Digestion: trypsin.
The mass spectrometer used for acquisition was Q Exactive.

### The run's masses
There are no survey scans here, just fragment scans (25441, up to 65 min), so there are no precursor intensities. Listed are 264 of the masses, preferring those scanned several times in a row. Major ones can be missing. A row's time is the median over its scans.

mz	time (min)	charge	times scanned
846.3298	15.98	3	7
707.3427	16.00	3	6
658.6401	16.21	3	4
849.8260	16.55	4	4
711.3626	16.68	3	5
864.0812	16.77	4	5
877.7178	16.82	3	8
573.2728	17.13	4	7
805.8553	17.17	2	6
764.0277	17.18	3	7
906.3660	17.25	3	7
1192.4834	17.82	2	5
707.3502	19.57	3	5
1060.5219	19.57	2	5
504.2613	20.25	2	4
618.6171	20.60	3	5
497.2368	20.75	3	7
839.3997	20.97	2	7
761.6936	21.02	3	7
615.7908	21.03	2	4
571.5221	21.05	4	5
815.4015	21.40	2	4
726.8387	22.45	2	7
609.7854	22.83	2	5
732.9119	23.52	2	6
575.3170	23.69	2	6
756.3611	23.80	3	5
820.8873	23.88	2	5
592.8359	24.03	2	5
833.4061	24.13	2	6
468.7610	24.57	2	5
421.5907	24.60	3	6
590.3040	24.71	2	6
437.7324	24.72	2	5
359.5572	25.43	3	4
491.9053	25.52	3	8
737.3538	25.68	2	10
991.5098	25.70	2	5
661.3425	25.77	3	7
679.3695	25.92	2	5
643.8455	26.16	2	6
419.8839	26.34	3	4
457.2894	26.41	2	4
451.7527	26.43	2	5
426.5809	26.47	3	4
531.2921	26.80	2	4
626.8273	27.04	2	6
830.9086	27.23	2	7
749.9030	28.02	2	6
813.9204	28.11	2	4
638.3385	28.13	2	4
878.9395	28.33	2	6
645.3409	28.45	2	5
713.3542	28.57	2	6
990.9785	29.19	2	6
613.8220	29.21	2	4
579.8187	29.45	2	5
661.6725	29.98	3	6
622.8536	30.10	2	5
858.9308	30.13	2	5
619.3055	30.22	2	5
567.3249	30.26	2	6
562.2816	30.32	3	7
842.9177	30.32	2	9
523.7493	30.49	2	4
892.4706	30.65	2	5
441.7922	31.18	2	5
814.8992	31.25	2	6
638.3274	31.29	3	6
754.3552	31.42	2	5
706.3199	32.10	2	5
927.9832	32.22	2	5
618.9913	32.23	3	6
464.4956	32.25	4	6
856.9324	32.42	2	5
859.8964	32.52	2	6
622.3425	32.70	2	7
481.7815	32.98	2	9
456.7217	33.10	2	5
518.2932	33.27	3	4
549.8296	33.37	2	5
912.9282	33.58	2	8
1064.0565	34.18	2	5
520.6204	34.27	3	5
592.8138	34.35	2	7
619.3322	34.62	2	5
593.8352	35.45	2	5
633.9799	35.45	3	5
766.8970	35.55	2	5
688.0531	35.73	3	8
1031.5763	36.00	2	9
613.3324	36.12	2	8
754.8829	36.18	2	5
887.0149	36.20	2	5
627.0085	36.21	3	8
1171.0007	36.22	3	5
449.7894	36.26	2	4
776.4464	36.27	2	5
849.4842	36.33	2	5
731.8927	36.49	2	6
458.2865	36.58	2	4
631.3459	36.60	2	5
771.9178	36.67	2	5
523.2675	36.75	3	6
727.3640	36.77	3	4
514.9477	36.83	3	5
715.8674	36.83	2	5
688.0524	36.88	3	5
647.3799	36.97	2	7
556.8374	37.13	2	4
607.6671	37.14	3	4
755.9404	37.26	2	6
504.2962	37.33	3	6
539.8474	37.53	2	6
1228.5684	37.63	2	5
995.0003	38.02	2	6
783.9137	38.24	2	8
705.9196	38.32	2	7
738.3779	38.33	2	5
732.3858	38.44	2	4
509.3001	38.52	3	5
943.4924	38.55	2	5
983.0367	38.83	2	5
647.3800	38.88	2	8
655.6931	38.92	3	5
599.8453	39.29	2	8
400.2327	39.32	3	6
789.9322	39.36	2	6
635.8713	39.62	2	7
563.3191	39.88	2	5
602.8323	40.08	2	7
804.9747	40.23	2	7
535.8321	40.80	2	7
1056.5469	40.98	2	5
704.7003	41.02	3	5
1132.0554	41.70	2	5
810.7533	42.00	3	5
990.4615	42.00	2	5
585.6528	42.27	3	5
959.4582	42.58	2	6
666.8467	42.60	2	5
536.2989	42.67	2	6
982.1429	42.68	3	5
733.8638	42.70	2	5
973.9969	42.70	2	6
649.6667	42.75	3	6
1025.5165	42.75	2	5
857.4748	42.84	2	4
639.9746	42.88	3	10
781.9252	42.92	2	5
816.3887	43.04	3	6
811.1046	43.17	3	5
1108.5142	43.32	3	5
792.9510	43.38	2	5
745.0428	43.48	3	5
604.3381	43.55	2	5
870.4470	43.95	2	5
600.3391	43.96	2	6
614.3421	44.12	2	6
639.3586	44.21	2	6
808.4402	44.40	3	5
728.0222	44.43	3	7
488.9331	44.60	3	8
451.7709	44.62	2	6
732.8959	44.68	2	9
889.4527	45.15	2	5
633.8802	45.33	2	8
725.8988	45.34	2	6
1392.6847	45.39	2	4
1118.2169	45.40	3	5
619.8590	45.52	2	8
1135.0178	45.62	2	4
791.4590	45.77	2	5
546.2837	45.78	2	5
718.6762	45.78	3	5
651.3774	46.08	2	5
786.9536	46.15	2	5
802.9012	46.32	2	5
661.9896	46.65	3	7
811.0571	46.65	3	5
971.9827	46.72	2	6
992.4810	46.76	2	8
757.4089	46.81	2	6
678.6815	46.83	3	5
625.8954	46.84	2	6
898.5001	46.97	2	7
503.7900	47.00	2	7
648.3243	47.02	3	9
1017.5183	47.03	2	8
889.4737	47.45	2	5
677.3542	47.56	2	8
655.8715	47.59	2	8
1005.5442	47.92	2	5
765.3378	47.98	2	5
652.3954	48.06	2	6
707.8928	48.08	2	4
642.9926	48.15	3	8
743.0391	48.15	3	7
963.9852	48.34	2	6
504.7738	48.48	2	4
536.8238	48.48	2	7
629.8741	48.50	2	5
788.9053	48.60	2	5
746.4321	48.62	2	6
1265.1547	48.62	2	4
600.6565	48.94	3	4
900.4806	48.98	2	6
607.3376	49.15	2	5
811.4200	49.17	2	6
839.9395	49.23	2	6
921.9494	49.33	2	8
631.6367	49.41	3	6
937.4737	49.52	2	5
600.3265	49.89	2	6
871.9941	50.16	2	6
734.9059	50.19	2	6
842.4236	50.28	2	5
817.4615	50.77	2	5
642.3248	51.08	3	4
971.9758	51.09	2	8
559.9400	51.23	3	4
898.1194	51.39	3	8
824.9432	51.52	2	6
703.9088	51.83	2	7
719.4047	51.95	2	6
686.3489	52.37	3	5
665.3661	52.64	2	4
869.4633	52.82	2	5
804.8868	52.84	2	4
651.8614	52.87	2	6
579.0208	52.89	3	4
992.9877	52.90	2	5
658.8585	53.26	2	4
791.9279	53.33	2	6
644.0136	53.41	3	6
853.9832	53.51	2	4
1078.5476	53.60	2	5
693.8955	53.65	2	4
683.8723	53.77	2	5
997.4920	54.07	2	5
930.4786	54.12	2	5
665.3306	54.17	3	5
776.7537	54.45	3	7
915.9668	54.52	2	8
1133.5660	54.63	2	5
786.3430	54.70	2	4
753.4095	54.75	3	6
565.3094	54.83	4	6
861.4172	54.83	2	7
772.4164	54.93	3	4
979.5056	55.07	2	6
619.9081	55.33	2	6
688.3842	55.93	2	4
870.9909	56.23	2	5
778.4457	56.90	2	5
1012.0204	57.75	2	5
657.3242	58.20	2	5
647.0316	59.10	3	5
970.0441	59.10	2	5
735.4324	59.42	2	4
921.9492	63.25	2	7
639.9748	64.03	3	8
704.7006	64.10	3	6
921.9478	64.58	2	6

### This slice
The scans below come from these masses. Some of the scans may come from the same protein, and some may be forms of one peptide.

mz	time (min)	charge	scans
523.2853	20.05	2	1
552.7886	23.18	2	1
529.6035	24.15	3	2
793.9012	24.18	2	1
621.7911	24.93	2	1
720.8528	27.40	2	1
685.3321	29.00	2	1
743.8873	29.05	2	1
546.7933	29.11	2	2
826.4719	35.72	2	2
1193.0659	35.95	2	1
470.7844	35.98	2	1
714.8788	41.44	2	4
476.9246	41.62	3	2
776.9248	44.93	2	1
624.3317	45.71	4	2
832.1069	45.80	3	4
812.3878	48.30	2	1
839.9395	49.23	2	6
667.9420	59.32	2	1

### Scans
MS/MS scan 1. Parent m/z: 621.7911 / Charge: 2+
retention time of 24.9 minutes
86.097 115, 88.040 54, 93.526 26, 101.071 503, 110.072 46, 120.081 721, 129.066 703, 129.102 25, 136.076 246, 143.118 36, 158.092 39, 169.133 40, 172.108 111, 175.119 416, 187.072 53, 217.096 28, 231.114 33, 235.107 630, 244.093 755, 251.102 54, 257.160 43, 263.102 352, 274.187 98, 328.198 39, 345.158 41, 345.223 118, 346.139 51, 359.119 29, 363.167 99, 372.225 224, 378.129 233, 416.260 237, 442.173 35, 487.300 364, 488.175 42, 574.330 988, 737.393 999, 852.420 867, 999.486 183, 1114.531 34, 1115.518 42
Proposed sequence: GADFDYSAAAVR (99%)
Assigned peaks: 175.119 [y1], 274.187 [y2], 345.223 [y3], 416.260 [y4], 487.300 [y5], 574.330 [y6], 737.393 [y7], 852.420 [y8], 999.486 [y9], 129.066 [b2], 244.093 [b3], 158.092 [y1-NH3], 257.160 [y2-NH3], 328.198 [y3-NH3], 488.175 [b5-H2O], 101.071 [a2], 187.072 [int AD], 235.107 [int DF-CO], 251.102 [int YS], 263.102 [int DF], 378.129 [int DFD], 88.040 [immonium D], 120.081 [immonium F], 136.076 [immonium Y]

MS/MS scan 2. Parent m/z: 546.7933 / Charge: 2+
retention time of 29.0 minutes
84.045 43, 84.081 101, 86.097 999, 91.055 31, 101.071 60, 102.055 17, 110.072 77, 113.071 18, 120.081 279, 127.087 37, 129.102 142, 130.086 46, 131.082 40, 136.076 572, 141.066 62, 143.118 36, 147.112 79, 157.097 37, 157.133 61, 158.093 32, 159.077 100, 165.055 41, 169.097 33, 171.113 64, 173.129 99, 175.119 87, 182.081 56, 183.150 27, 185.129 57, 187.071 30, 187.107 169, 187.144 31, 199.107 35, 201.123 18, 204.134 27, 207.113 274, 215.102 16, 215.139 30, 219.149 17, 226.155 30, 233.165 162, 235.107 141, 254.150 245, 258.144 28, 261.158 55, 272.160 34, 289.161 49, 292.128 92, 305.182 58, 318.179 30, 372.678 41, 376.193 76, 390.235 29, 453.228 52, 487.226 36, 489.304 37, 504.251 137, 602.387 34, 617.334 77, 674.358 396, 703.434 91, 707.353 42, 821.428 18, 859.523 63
Proposed sequence: GTLFGLQSGGR (99%)
Assigned peaks: 175.119 [y1], 289.161 [y3], 376.193 [y4], 504.251 [y5], 617.334 [y6], 674.358 [y7], 821.428 [y8], 159.077 [b2], 272.160 [b3], 158.093 [y1-NH3], 487.226 [y5-NH3], 141.066 [b2-H2O], 254.150 [b3-H2O], 131.082 [a2], 143.118 [int GL-CO], 171.113 [int GL], 187.144 [int TL-CO], 215.139 [int TL], 233.165 [int LF-CO], 261.158 [int LF], 318.179 [int LFG], 84.045 [immonium Q-NH3], 86.097 [immonium L/I], 101.071 [immonium Q], 120.081 [immonium F]

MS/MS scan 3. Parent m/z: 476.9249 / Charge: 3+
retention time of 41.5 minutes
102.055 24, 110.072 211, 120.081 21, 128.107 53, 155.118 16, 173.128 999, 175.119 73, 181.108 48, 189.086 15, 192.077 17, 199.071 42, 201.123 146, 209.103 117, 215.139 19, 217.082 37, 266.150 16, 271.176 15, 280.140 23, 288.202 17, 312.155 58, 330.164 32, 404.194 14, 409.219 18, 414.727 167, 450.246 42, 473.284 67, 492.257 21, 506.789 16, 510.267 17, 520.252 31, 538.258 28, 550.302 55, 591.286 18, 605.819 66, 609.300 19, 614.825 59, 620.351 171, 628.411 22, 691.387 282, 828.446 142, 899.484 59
Proposed sequence: SLESLAHAFGQIR (99%)
Assigned peaks: 175.119 [y1], 288.202 [y2], 473.284 [y4], 620.351 [y5], 691.387 [y6], 828.446 [y7], 414.727 [y7++], 899.484 [y8], 450.246 [y8++], 506.789 [y9++], 550.302 [y10++], 614.825 [y11++], 201.123 [b2], 330.164 [b3], 271.176 [y2-NH3], 605.819 [y11-H2O++], 312.155 [b3-H2O], 173.128 [a2], 181.108 [int AH-CO], 189.086 [int ES-CO], 199.071 [int ES-H2O], 209.103 [int AH], 217.082 [int ES], 280.140 [int AHA], 404.194 [int AFGQ], 409.219 [int SLAH], 102.055 [immonium E], 110.072 [immonium H], 120.081 [immonium F]

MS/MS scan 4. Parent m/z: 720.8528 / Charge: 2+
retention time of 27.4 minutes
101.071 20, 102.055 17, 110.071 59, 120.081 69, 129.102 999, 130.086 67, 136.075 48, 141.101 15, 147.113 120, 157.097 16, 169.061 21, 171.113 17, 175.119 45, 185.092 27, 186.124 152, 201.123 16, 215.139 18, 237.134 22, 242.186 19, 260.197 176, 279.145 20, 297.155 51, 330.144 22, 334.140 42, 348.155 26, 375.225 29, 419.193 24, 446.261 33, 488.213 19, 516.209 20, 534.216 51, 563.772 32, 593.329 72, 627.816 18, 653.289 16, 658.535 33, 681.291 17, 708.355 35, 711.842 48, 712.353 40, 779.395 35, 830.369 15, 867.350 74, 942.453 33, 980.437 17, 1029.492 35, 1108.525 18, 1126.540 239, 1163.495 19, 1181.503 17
Proposed sequence: no reliable match

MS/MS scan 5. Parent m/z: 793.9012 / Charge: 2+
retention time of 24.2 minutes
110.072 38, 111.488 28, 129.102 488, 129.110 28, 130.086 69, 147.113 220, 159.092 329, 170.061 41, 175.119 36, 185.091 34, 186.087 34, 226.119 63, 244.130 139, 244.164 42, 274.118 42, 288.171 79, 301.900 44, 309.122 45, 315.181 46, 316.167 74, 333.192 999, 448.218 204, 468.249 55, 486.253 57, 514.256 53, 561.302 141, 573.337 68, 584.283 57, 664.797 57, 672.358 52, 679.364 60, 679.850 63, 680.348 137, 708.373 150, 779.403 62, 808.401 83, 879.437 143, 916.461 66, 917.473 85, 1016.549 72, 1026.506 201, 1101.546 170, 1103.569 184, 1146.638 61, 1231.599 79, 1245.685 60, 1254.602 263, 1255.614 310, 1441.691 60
Proposed sequence: IDKEGQHAFIDWK (99%)
Assigned peaks: 147.113 [y1], 333.192 [y2], 448.218 [y3], 561.302 [y4], 708.373 [y5], 779.403 [y6], 916.461 [y7], 1101.546 [y9], 679.850 [y11++], 486.253 [b4], 808.401 [b7], 879.437 [b8], 1026.506 [b9], 1254.602 [b11], 129.102 [y1-H2O], 130.086 [y1-NH3], 315.181 [y2-H2O], 316.167 [y2-NH3], 514.256 [y8-NH3++], 468.249 [b4-H2O], 186.087 [int GQ], 244.130 [int DK], 110.072 [immonium H], 159.092 [immonium W], 1255.614 [b11 M+1]

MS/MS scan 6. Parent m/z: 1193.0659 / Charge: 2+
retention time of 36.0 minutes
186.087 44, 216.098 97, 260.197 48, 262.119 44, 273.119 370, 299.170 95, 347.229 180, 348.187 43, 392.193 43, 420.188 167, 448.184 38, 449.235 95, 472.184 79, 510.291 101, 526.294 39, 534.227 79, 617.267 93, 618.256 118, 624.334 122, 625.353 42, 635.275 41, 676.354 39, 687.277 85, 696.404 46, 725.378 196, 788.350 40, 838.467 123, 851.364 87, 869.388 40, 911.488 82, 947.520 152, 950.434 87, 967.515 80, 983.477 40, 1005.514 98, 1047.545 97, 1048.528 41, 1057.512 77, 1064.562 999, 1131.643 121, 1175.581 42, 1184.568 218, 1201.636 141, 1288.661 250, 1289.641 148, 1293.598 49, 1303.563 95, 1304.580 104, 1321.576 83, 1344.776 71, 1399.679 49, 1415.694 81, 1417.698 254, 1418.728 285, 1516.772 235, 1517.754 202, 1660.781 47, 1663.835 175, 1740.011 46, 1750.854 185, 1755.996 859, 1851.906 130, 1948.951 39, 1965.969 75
Proposed sequence: SGQFNTSFVESHPELTNYSIK (99%)
Assigned peaks: 260.197 [y2], 347.229 [y3], 510.291 [y4], 624.334 [y5], 725.378 [y6], 838.467 [y7], 967.515 [y8], 1064.562 [y9], 1201.636 [y10], 1288.661 [y11], 1417.698 [y12], 1516.772 [y13], 1663.835 [y14], 1750.854 [y15], 1851.906 [y16], 1965.969 [y17], 983.477 [y17++], 273.119 [b3], 420.188 [b4], 534.227 [b5], 635.275 [b6], 869.388 [b8], 1321.576 [b12], 1660.781 [b15], 1047.545 [y9-NH3], 1399.679 [y12-H2O], 1948.951 [y17-NH3], 617.267 [b6-H2O], 618.256 [b6-NH3], 851.364 [b8-H2O], 950.434 [b9-H2O], 1303.563 [b12-H2O], 1304.580 [b12-NH3], 392.193 [a4], 1184.568 [parent-NH3++], 186.087 [int GQ], 216.098 [int NT], 262.119 [int FN]

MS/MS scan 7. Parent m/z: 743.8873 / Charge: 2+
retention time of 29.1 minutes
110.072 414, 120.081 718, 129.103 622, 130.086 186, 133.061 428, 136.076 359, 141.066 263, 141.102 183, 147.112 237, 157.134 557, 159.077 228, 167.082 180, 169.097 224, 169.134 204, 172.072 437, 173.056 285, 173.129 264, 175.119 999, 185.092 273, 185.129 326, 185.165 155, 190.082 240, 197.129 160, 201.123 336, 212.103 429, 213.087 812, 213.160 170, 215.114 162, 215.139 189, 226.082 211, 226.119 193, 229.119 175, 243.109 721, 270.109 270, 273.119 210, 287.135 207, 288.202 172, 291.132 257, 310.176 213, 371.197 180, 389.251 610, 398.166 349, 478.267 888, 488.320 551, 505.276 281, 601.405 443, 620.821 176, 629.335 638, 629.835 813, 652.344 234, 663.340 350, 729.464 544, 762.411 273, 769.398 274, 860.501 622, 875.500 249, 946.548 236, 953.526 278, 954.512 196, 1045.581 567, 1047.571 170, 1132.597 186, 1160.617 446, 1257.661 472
Proposed sequence: ASAPDGQMQIVTIR (99%)
Assigned peaks: 175.119 [y1], 288.202 [y2], 389.251 [y3], 488.320 [y4], 601.405 [y5], 729.464 [y6], 860.501 [y7], 1045.581 [y9], 1160.617 [y10], 1257.661 [y11], 629.335 [y11++], 159.077 [b2], 620.821 [y11-NH3++], 141.066 [b2-H2O], 212.103 [b3-H2O], 270.109 [int PDG], 398.166 [int PDGQ], 629.835 [y11++ M+1]

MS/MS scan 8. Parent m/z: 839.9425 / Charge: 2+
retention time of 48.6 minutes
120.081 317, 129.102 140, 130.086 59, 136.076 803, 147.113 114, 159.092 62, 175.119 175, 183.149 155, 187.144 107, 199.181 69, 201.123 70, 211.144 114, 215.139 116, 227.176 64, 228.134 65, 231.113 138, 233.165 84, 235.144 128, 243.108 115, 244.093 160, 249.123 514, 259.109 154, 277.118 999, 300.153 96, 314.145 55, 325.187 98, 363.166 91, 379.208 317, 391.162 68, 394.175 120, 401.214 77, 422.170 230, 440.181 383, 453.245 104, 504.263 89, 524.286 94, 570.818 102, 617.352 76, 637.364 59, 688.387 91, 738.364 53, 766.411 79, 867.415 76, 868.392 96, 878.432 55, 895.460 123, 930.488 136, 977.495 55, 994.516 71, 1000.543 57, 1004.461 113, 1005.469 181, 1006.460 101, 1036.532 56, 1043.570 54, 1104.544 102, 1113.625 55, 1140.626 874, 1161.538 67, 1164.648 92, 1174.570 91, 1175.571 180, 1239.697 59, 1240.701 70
Proposed sequence: EFYVPLNQALEEVK (90%)
Assigned peaks: 147.113 [y1], 504.263 [y4], 617.352 [y5], 688.387 [y6], 930.488 [y8], 1043.570 [y9], 1140.626 [y10], 570.818 [y10++], 1239.697 [y11], 277.118 [b2], 440.181 [b3], 129.102 [y1-H2O], 130.086 [y1-NH3], 766.411 [y13-H2O++], 259.109 [b2-H2O], 422.170 [b3-H2O], 249.123 [a2], 183.149 [int PL-CO], 211.144 [int PL], 228.134 [int LN], 243.108 [int NQ], 314.145 [int NQA], 325.187 [int PLN], 453.245 [int PLNQ], 524.286 [int PLNQA], 637.364 [int PLNQAL], 120.081 [immonium F], 136.076 [immonium Y], 1240.701 [y11 M+1]

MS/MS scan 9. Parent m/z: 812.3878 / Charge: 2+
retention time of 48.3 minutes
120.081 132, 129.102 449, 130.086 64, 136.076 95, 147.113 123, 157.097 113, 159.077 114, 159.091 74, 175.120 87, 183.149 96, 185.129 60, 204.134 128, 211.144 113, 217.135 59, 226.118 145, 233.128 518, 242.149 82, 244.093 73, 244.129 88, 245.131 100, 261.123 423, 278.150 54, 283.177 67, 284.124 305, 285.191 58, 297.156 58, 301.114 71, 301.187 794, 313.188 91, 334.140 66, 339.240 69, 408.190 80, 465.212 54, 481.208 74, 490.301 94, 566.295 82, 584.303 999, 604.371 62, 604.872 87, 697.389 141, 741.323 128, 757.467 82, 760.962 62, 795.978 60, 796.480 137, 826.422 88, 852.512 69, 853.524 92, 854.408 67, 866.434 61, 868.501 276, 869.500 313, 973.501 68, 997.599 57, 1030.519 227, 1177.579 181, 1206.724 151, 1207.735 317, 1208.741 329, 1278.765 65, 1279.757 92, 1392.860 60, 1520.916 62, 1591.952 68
Proposed sequence: DAPYFGFEIPGEPGK (99%)
Assigned peaks: 147.113 [y1], 204.134 [y2], 301.187 [y3], 584.303 [y6], 697.389 [y7], 826.422 [y8], 973.501 [y9], 1030.519 [y10], 1177.579 [y11], 284.124 [b3], 129.102 [y1-H2O], 130.086 [y1-NH3], 283.177 [y3-H2O], 566.295 [y6-H2O], 159.077 [a2], 334.140 [int GFE], 408.190 [int PYF], 465.212 [int PYFG], 481.208 [int FGFE], 741.323 [int PYFGFE], 120.081 [immonium F], 136.076 [immonium Y]

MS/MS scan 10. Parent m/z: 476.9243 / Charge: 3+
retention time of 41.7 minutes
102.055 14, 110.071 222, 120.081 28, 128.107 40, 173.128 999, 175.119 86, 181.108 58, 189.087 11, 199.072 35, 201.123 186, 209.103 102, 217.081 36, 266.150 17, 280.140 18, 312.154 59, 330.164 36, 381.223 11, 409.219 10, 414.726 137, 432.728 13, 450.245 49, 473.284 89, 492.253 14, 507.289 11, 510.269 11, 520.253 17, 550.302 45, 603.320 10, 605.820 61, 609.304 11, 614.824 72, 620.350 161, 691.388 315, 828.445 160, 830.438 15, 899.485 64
Same precursor as scan 3 and at about the same time. Recurring here: scan 3's y5, y6, y7, y7++, y8, y8++, y10++ and y11++.
Proposed sequence: SLESLAHAFGQIR (99%)
Assigned peaks: 175.119 [y1], 473.284 [y4], 620.350 [y5], 691.388 [y6], 828.445 [y7], 414.726 [y7++], 899.485 [y8], 450.245 [y8++], 550.302 [y10++], 614.824 [y11++], 201.123 [b2], 330.164 [b3], 603.320 [y5-NH3], 605.820 [y11-H2O++], 312.154 [b3-H2O], 173.128 [a2], 181.108 [int AH-CO], 189.087 [int ES-CO], 199.072 [int ES-H2O], 209.103 [int AH], 217.081 [int ES], 280.140 [int AHA], 409.219 [int SLAH], 102.055 [immonium E], 110.071 [immonium H], 120.081 [immonium F]

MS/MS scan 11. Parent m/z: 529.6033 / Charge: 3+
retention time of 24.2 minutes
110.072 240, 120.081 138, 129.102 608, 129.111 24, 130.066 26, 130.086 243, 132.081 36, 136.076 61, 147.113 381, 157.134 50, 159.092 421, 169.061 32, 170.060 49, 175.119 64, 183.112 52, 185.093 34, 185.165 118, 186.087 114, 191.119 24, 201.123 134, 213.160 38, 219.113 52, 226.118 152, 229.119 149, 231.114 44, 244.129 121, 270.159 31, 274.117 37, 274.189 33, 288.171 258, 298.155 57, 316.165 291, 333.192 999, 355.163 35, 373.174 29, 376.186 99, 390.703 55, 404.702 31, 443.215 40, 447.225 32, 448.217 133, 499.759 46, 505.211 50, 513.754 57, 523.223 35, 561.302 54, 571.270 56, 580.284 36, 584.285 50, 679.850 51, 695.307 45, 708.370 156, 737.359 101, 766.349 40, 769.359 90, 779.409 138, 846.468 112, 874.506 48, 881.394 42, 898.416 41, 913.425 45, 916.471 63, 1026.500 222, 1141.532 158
Same neutral mass as scan 5, in a different charge state and at about the same time. The peaks in common include scan 5's y1, y2, y3, y4, y5, y6, y7 and y11++.
Proposed sequence: IDKEGQHAFIDWK (99%)
Assigned peaks: 147.113 [y1], 333.192 [y2], 448.217 [y3], 561.302 [y4], 708.370 [y5], 779.409 [y6], 916.471 [y7], 679.850 [y11++], 737.359 [y12++], 229.119 [b2], 404.702 [b7++], 1026.500 [b9], 513.754 [b9++], 129.102 [y1-H2O], 130.086 [y1-NH3], 316.165 [y2-NH3], 201.123 [a2], 186.087 [int GQ], 191.119 [int AF-CO], 219.113 [int AF], 244.129 [int DK], 355.163 [int DKE-H2O], 373.174 [int DKE], 376.186 [int FID], 447.225 [int AFID], 110.072 [immonium H], 120.081 [immonium F], 159.092 [immonium W]

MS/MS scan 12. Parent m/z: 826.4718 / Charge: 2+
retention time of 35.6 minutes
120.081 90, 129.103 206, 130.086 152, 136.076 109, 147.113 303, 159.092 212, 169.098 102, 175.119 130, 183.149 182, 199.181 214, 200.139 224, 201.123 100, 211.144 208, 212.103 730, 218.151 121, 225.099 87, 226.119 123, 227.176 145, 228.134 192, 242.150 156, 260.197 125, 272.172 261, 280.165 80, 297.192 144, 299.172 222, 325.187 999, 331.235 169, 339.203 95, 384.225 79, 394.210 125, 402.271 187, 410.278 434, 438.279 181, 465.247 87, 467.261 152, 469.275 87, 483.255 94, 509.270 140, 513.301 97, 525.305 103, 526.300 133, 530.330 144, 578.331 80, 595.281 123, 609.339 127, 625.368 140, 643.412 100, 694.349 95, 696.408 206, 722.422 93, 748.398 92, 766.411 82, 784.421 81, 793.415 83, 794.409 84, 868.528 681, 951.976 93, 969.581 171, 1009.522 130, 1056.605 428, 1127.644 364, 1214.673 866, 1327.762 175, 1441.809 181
Proposed sequence: LPNISASTPQLQAAIK (99%)
Assigned peaks: 147.113 [y1], 260.197 [y2], 331.235 [y3], 402.271 [y4], 530.330 [y5], 643.412 [y6], 868.528 [y8], 969.581 [y9], 1056.605 [y10], 1127.644 [y11], 1214.673 [y12], 1327.762 [y13], 1441.809 [y14], 211.144 [b2], 325.187 [b3], 525.305 [b5], 784.421 [b8], 129.103 [y1-H2O], 130.086 [y1-NH3], 513.301 [y5-NH3], 578.331 [b6-H2O], 766.411 [b8-H2O], 183.149 [a2], 297.192 [a3], 200.139 [int NI-CO], 201.123 [int IS], 212.103 [int PN], 226.119 [int PQ], 228.134 [int NI], 242.150 [int QL], 339.203 [int PQL], 384.225 [int LQAA], 467.261 [int PQLQ], 483.255 [int PNISA], 609.339 [int PQLQAA]

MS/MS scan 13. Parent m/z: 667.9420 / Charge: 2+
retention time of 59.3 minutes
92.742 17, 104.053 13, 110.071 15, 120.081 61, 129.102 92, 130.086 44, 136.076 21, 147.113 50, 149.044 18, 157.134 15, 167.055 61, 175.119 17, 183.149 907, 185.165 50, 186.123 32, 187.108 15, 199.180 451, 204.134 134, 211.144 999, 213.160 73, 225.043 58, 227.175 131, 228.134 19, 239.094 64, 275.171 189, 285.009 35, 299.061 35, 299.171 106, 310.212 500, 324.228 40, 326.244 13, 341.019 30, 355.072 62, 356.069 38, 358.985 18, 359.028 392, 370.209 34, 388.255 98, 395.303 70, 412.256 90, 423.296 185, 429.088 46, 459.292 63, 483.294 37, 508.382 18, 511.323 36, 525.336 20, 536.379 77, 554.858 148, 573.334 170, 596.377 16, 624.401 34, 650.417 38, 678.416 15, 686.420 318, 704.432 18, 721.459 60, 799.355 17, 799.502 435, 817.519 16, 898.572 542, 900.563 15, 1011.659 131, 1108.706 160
Proposed sequence: LIPLVILNALAGK (99%)
Assigned peaks: 147.113 [y1], 204.134 [y2], 275.171 [y3], 388.255 [y4], 459.292 [y5], 573.334 [y6], 686.420 [y7], 799.502 [y8], 898.572 [y9], 1011.659 [y10], 1108.706 [y11], 554.858 [y11++], 227.175 [b2], 324.228 [b3], 536.379 [b5], 129.102 [y1-H2O], 130.086 [y1-NH3], 186.123 [y2-H2O], 187.108 [y2-NH3], 199.180 [a2], 508.382 [a5], 183.149 [int IP-CO], 185.165 [int LV-CO], 211.144 [int IP], 213.160 [int LV], 228.134 [int LN], 299.171 [int LNA], 310.212 [int PLV], 326.244 [int LVI], 370.209 [int NALA], 412.256 [int ILNA], 423.296 [int IPLV]

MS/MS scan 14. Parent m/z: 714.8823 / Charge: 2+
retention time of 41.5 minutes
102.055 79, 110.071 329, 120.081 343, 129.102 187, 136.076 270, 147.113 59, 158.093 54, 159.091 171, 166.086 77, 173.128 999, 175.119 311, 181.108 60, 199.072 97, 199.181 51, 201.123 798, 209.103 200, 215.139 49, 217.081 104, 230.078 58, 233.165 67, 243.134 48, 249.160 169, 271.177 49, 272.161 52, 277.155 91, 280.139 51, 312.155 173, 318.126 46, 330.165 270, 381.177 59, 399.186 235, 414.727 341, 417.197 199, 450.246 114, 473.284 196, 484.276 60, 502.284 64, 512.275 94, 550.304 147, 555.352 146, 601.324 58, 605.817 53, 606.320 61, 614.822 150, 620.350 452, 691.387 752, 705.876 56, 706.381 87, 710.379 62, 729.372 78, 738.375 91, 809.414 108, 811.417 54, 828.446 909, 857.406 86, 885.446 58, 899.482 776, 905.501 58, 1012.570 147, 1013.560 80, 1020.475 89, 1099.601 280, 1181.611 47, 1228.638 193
Same neutral mass as scan 10, at another charge and at about the same time. Shared peaks include scan 10's y5, y6, y7, y7++, y8, y8++, y10++ and y11++.
Proposed sequence: SLESLAHAFGQIR (99%)
Assigned peaks: 175.119 [y1], 473.284 [y4], 620.350 [y5], 691.387 [y6], 828.446 [y7], 414.727 [y7++], 899.482 [y8], 450.246 [y8++], 1012.570 [y9], 1099.601 [y10], 550.304 [y10++], 1228.638 [y11], 614.822 [y11++], 201.123 [b2], 330.165 [b3], 417.197 [b4], 601.324 [b6], 738.375 [b7], 809.414 [b8], 158.093 [y1-NH3], 271.177 [y2-NH3], 811.417 [y7-NH3], 605.817 [y11-H2O++], 312.155 [b3-H2O], 399.186 [b4-H2O], 512.275 [b5-H2O], 173.128 [a2], 710.379 [a7], 705.876 [parent-H2O++], 181.108 [int AH-CO], 199.072 [int ES-H2O], 209.103 [int AH], 215.139 [int LE-CO], 217.081 [int ES], 243.134 [int LE], 272.161 [int SLA], 280.139 [int AHA], 102.055 [immonium E], 110.071 [immonium H], 120.081 [immonium F], 606.320 [y11-H2O++ M+1], 706.381 [parent-H2O++ M+1]

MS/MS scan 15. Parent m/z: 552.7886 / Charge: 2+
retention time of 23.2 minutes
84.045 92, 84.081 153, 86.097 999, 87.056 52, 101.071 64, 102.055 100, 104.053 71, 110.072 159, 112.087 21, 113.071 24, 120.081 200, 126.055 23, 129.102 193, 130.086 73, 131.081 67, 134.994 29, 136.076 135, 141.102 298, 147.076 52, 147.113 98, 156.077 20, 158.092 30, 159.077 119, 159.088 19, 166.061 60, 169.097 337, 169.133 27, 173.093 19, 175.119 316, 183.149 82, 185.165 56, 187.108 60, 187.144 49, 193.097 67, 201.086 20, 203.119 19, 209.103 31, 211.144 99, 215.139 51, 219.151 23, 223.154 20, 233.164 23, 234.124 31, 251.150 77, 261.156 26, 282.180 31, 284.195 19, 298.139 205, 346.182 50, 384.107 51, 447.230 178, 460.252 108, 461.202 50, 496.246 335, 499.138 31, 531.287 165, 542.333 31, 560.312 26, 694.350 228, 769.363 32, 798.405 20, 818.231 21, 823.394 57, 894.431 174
Proposed sequence: IPAEYAGLDR (99%)
Assigned peaks: 175.119 [y1], 460.252 [y4], 531.287 [y5], 694.350 [y6], 823.394 [y7], 894.431 [y8], 496.246 [y9++], 211.144 [b2], 282.180 [b3], 158.092 [y1-NH3], 183.149 [a2], 141.102 [int PA-CO], 169.097 [int PA], 173.093 [int AE-CO], 201.086 [int AE], 298.139 [int PAE], 461.202 [int PAEY], 84.045 [immonium E-H2O], 86.097 [immonium L/I], 102.055 [immonium E], 112.087 [immonium R-NH3], 136.076 [immonium Y]

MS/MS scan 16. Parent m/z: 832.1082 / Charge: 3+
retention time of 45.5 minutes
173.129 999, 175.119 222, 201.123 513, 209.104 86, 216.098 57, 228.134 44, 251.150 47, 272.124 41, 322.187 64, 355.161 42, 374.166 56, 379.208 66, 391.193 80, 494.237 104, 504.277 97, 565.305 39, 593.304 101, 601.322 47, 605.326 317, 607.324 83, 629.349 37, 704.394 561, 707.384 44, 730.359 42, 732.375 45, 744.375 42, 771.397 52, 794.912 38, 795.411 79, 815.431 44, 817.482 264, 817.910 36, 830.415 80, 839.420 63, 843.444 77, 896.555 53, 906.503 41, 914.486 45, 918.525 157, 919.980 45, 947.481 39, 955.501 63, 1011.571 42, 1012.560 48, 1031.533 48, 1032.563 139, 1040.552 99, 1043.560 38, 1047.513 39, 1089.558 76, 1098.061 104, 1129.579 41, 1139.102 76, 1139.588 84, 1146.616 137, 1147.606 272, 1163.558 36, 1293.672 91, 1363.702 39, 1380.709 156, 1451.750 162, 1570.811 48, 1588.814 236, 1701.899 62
Proposed sequence: TVVDGIAHIHASFNNTIVTITDR (99%)
Assigned peaks: 175.119 [y1], 391.193 [y3], 504.277 [y4], 605.326 [y5], 704.394 [y6], 817.482 [y7], 918.525 [y8], 1032.563 [y9], 1146.616 [y10], 1293.672 [y11], 1380.709 [y12], 1451.750 [y13], 1588.814 [y14], 794.912 [y14++], 1701.899 [y15], 919.980 [y16++], 955.501 [y17++], 1040.552 [y19++], 1098.061 [y20++], 732.375 [y20+++], 1147.606 [y21++], 201.123 [b2], 906.503 [b9], 1043.560 [b10], 601.322 [b12++], 839.420 [b16++], 374.166 [y3-NH3], 1129.579 [y10-NH3], 1363.702 [y12-NH3], 1570.811 [y14-H2O], 1031.533 [y19-H2O++], 1089.558 [y20-NH3++], 830.415 [b16-H2O++], 173.129 [a2], 209.104 [int AH], 216.098 [int NT], 251.150 [int HI], 272.124 [int VDG], 322.187 [int IAH], 379.208 [int GIAH]

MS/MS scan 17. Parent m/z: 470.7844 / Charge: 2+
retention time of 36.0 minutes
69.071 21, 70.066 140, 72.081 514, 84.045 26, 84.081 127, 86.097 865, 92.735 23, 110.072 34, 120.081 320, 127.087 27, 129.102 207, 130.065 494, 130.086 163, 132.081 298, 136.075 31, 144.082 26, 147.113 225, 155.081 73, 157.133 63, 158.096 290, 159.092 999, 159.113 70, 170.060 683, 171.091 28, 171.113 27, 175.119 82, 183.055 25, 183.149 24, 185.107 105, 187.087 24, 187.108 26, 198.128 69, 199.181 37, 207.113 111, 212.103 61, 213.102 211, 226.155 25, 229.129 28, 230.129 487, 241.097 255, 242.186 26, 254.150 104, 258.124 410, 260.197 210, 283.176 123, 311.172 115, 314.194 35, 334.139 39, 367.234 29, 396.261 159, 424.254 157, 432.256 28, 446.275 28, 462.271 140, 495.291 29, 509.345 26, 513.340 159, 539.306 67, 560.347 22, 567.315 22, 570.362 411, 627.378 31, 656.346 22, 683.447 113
Proposed sequence: WAIGPGVLK (99%)
Assigned peaks: 147.113 [y1], 260.197 [y2], 513.340 [y5], 570.362 [y6], 683.447 [y7], 258.124 [b2], 129.102 [y1-H2O], 130.086 [y1-NH3], 242.186 [y2-H2O], 230.129 [a2], 462.271 [parent-NH3++], 127.087 [int GP-CO], 155.081 [int GP], 171.113 [int IG], 212.103 [int GPG], 254.150 [int PGV], 311.172 [int GPGV], 367.234 [int PGVL], 70.066 [immonium P], 72.081 [immonium V], 84.081 [immonium K-NH3], 86.097 [immonium L/I], 159.092 [immonium W]

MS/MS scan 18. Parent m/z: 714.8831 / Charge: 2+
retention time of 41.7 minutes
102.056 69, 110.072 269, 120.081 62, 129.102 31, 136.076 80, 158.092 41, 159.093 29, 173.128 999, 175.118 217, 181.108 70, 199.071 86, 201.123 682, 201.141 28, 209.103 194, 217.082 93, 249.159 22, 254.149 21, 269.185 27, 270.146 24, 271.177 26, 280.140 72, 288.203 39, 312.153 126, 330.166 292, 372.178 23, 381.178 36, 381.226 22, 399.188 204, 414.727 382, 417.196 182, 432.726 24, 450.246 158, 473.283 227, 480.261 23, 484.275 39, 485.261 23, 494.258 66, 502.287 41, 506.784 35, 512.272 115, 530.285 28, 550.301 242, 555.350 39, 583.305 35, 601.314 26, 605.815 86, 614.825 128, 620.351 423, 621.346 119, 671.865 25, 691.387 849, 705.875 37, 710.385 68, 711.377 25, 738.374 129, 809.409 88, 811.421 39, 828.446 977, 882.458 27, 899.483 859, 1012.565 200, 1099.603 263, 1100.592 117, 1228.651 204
Same neutral mass as scan 10, in a different charge state and at about the same time. Shared peaks include scan 10's y5, y6, y7, y7++, y8, y8++, y10++ and y11++.
Proposed sequence: SLESLAHAFGQIR (99%)
Assigned peaks: 175.118 [y1], 288.203 [y2], 473.283 [y4], 620.351 [y5], 691.387 [y6], 828.446 [y7], 414.727 [y7++], 899.483 [y8], 450.246 [y8++], 1012.565 [y9], 506.784 [y9++], 1099.603 [y10], 550.301 [y10++], 1228.651 [y11], 614.825 [y11++], 201.123 [b2], 330.166 [b3], 417.196 [b4], 530.285 [b5], 601.314 [b6], 738.374 [b7], 809.409 [b8], 158.092 [y1-NH3], 271.177 [y2-NH3], 811.421 [y7-NH3], 882.458 [y8-NH3], 605.815 [y11-H2O++], 312.153 [b3-H2O], 399.188 [b4-H2O], 512.272 [b5-H2O], 583.305 [b6-H2O], 173.128 [a2], 502.287 [a5], 710.385 [a7], 705.875 [parent-H2O++], 181.108 [int AH-CO], 199.071 [int ES-H2O], 209.103 [int AH], 217.082 [int ES], 280.140 [int AHA], 102.056 [immonium E], 110.072 [immonium H], 120.081 [immonium F]

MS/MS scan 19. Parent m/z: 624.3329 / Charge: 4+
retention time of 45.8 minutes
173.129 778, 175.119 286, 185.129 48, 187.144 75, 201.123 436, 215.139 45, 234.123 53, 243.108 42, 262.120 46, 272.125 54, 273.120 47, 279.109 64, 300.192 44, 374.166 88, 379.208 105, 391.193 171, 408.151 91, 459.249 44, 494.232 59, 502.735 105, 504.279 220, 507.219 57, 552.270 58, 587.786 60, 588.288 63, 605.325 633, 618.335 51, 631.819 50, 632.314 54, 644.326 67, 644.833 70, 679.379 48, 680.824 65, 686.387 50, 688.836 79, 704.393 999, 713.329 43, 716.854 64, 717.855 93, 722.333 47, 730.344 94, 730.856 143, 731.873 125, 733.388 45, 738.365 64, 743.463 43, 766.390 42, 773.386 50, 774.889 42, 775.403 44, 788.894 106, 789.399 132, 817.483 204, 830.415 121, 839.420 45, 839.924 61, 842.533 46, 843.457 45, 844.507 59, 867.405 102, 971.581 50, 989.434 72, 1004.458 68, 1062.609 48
The same neutral mass as scan 16, at another charge and at about the same time. Shared peaks include scan 16's b2, b16++, y1, y3, y4, y5, y6 and y7.
Proposed sequence: TVVDGIAHIHASFNNTIVTITDR (90%)
Assigned peaks: 175.119 [y1], 391.193 [y3], 504.279 [y4], 605.325 [y5], 704.393 [y6], 817.483 [y7], 201.123 [b2], 300.192 [b3], 731.873 [b14++], 788.894 [b15++], 839.420 [b16++], 273.120 [y2-NH3], 374.166 [y3-NH3], 686.387 [y6-H2O], 775.403 [b8-H2O], 830.415 [b16-H2O++], 173.129 [a2], 185.129 [int IA], 187.144 [int TI-CO], 215.139 [int TI], 234.123 [int FN-CO], 262.120 [int FN], 272.125 [int VDG], 379.208 [int GIAH], 459.249 [int AHIH], 789.399 [b15++ M+1], 839.924 [b16++ M+1]

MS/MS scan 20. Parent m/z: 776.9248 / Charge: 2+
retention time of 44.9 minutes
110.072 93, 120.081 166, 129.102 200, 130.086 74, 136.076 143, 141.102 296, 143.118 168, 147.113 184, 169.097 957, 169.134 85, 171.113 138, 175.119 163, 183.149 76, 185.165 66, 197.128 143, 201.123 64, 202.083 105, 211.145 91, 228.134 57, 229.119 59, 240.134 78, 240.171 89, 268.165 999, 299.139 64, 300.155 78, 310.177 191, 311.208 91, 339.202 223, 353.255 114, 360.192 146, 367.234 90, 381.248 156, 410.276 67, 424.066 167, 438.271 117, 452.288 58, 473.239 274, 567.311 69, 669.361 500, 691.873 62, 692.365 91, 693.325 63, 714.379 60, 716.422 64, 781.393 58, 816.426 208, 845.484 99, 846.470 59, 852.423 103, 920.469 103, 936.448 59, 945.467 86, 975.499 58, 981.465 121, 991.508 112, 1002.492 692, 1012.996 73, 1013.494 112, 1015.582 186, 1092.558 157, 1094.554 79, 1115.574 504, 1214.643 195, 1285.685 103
Proposed sequence: VAPAVLGEFPVYYK (99%)
Assigned peaks: 147.113 [y1], 310.177 [y2], 473.239 [y3], 669.361 [y5], 816.426 [y6], 945.467 [y7], 1002.492 [y8], 1115.574 [y9], 1214.643 [y10], 1285.685 [y11], 691.873 [y12++], 171.113 [b2], 268.165 [b3], 339.202 [b4], 438.271 [b5], 129.102 [y1-H2O], 130.086 [y1-NH3], 143.118 [a2], 240.171 [a3], 311.208 [a4], 410.276 [a5], 141.102 [int AP-CO], 169.097 [int AP], 169.134 [int PV-CO], 197.128 [int PV], 240.134 [int APA], 300.155 [int LGE], 360.192 [int PVY], 381.248 [int PAVL], 567.311 [int PAVLGE], 120.081 [immonium F], 136.076 [immonium Y]

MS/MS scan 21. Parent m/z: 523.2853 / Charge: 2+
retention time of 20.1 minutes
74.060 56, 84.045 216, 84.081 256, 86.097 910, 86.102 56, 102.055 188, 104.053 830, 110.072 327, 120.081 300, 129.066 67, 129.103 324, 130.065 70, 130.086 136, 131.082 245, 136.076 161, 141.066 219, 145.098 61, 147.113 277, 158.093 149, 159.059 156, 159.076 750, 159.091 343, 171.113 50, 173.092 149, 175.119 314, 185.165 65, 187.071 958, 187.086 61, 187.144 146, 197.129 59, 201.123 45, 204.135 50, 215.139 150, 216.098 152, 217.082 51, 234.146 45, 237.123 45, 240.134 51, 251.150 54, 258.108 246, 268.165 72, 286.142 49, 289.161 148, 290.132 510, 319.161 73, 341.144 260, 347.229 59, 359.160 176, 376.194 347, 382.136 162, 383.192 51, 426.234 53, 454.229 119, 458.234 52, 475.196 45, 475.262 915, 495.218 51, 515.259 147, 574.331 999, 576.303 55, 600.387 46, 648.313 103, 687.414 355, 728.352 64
Proposed sequence: GEATLVVSGGR (99%)
Assigned peaks: 175.119 [y1], 289.161 [y3], 376.194 [y4], 475.262 [y5], 574.331 [y6], 687.414 [y7], 187.071 [b2], 258.108 [b3], 359.160 [b4], 158.093 [y1-NH3], 458.234 [y5-NH3], 341.144 [b4-H2O], 454.229 [b5-H2O], 159.076 [a2], 145.098 [int AT-CO], 173.092 [int AT], 187.144 [int TL-CO], 197.129 [int TL-H2O], 215.139 [int TL], 74.060 [immonium T], 84.045 [immonium E-H2O], 86.097 [immonium L/I], 102.055 [immonium E]

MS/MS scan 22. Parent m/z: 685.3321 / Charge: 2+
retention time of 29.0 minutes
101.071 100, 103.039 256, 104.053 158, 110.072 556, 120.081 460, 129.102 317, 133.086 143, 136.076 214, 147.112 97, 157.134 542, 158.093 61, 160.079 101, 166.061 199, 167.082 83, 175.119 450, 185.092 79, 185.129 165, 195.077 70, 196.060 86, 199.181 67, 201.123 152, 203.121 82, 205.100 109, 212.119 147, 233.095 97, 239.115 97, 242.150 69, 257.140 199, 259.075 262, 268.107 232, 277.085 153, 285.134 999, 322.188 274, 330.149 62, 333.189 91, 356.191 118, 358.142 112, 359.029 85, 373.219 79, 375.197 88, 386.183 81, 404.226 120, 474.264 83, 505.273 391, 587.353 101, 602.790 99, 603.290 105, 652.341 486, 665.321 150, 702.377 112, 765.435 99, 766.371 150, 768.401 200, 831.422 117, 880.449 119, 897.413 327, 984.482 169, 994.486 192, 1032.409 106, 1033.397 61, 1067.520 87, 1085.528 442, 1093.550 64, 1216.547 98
Proposed sequence: FHTTDFFTPTR (99%)
Assigned peaks: 175.119 [y1], 373.219 [y3], 474.264 [y4], 768.401 [y6], 984.482 [y8], 1085.528 [y9], 285.134 [b2], 386.183 [b3], 158.093 [y1-NH3], 356.191 [y3-NH3], 1067.520 [y9-H2O], 602.790 [y10-H2O++], 603.290 [y10-NH3++], 257.140 [a2], 110.072 [immonium H], 120.081 [immonium F]

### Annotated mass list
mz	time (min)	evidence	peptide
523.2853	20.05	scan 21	GEATLVVSGGR
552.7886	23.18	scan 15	IPAEYAGLDR
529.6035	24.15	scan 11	IDKEGQHAFIDWK
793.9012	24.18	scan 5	IDKEGQHAFIDWK
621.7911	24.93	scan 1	GADFDYSAAAVR
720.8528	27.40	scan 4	unassigned
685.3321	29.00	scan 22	FHTTDFFTPTR
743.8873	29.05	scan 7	ASAPDGQMQIVTIR
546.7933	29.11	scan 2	GTLFGLQSGGR
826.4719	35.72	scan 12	LPNISASTPQLQAAIK
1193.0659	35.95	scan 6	SGQFNTSFVESHPELTNYSIK
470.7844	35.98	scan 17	WAIGPGVLK
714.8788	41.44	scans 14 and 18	SLESLAHAFGQIR
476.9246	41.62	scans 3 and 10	SLESLAHAFGQIR
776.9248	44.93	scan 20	VAPAVLGEFPVYYK
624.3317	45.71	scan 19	TVVDGIAHIHASFNNTIVTITDR
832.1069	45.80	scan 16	TVVDGIAHIHASFNNTIVTITDR
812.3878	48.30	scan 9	DAPYFGFEIPGEPGK
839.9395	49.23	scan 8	EFYVPLNQALEEVK
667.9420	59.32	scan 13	LIPLVILNALAGK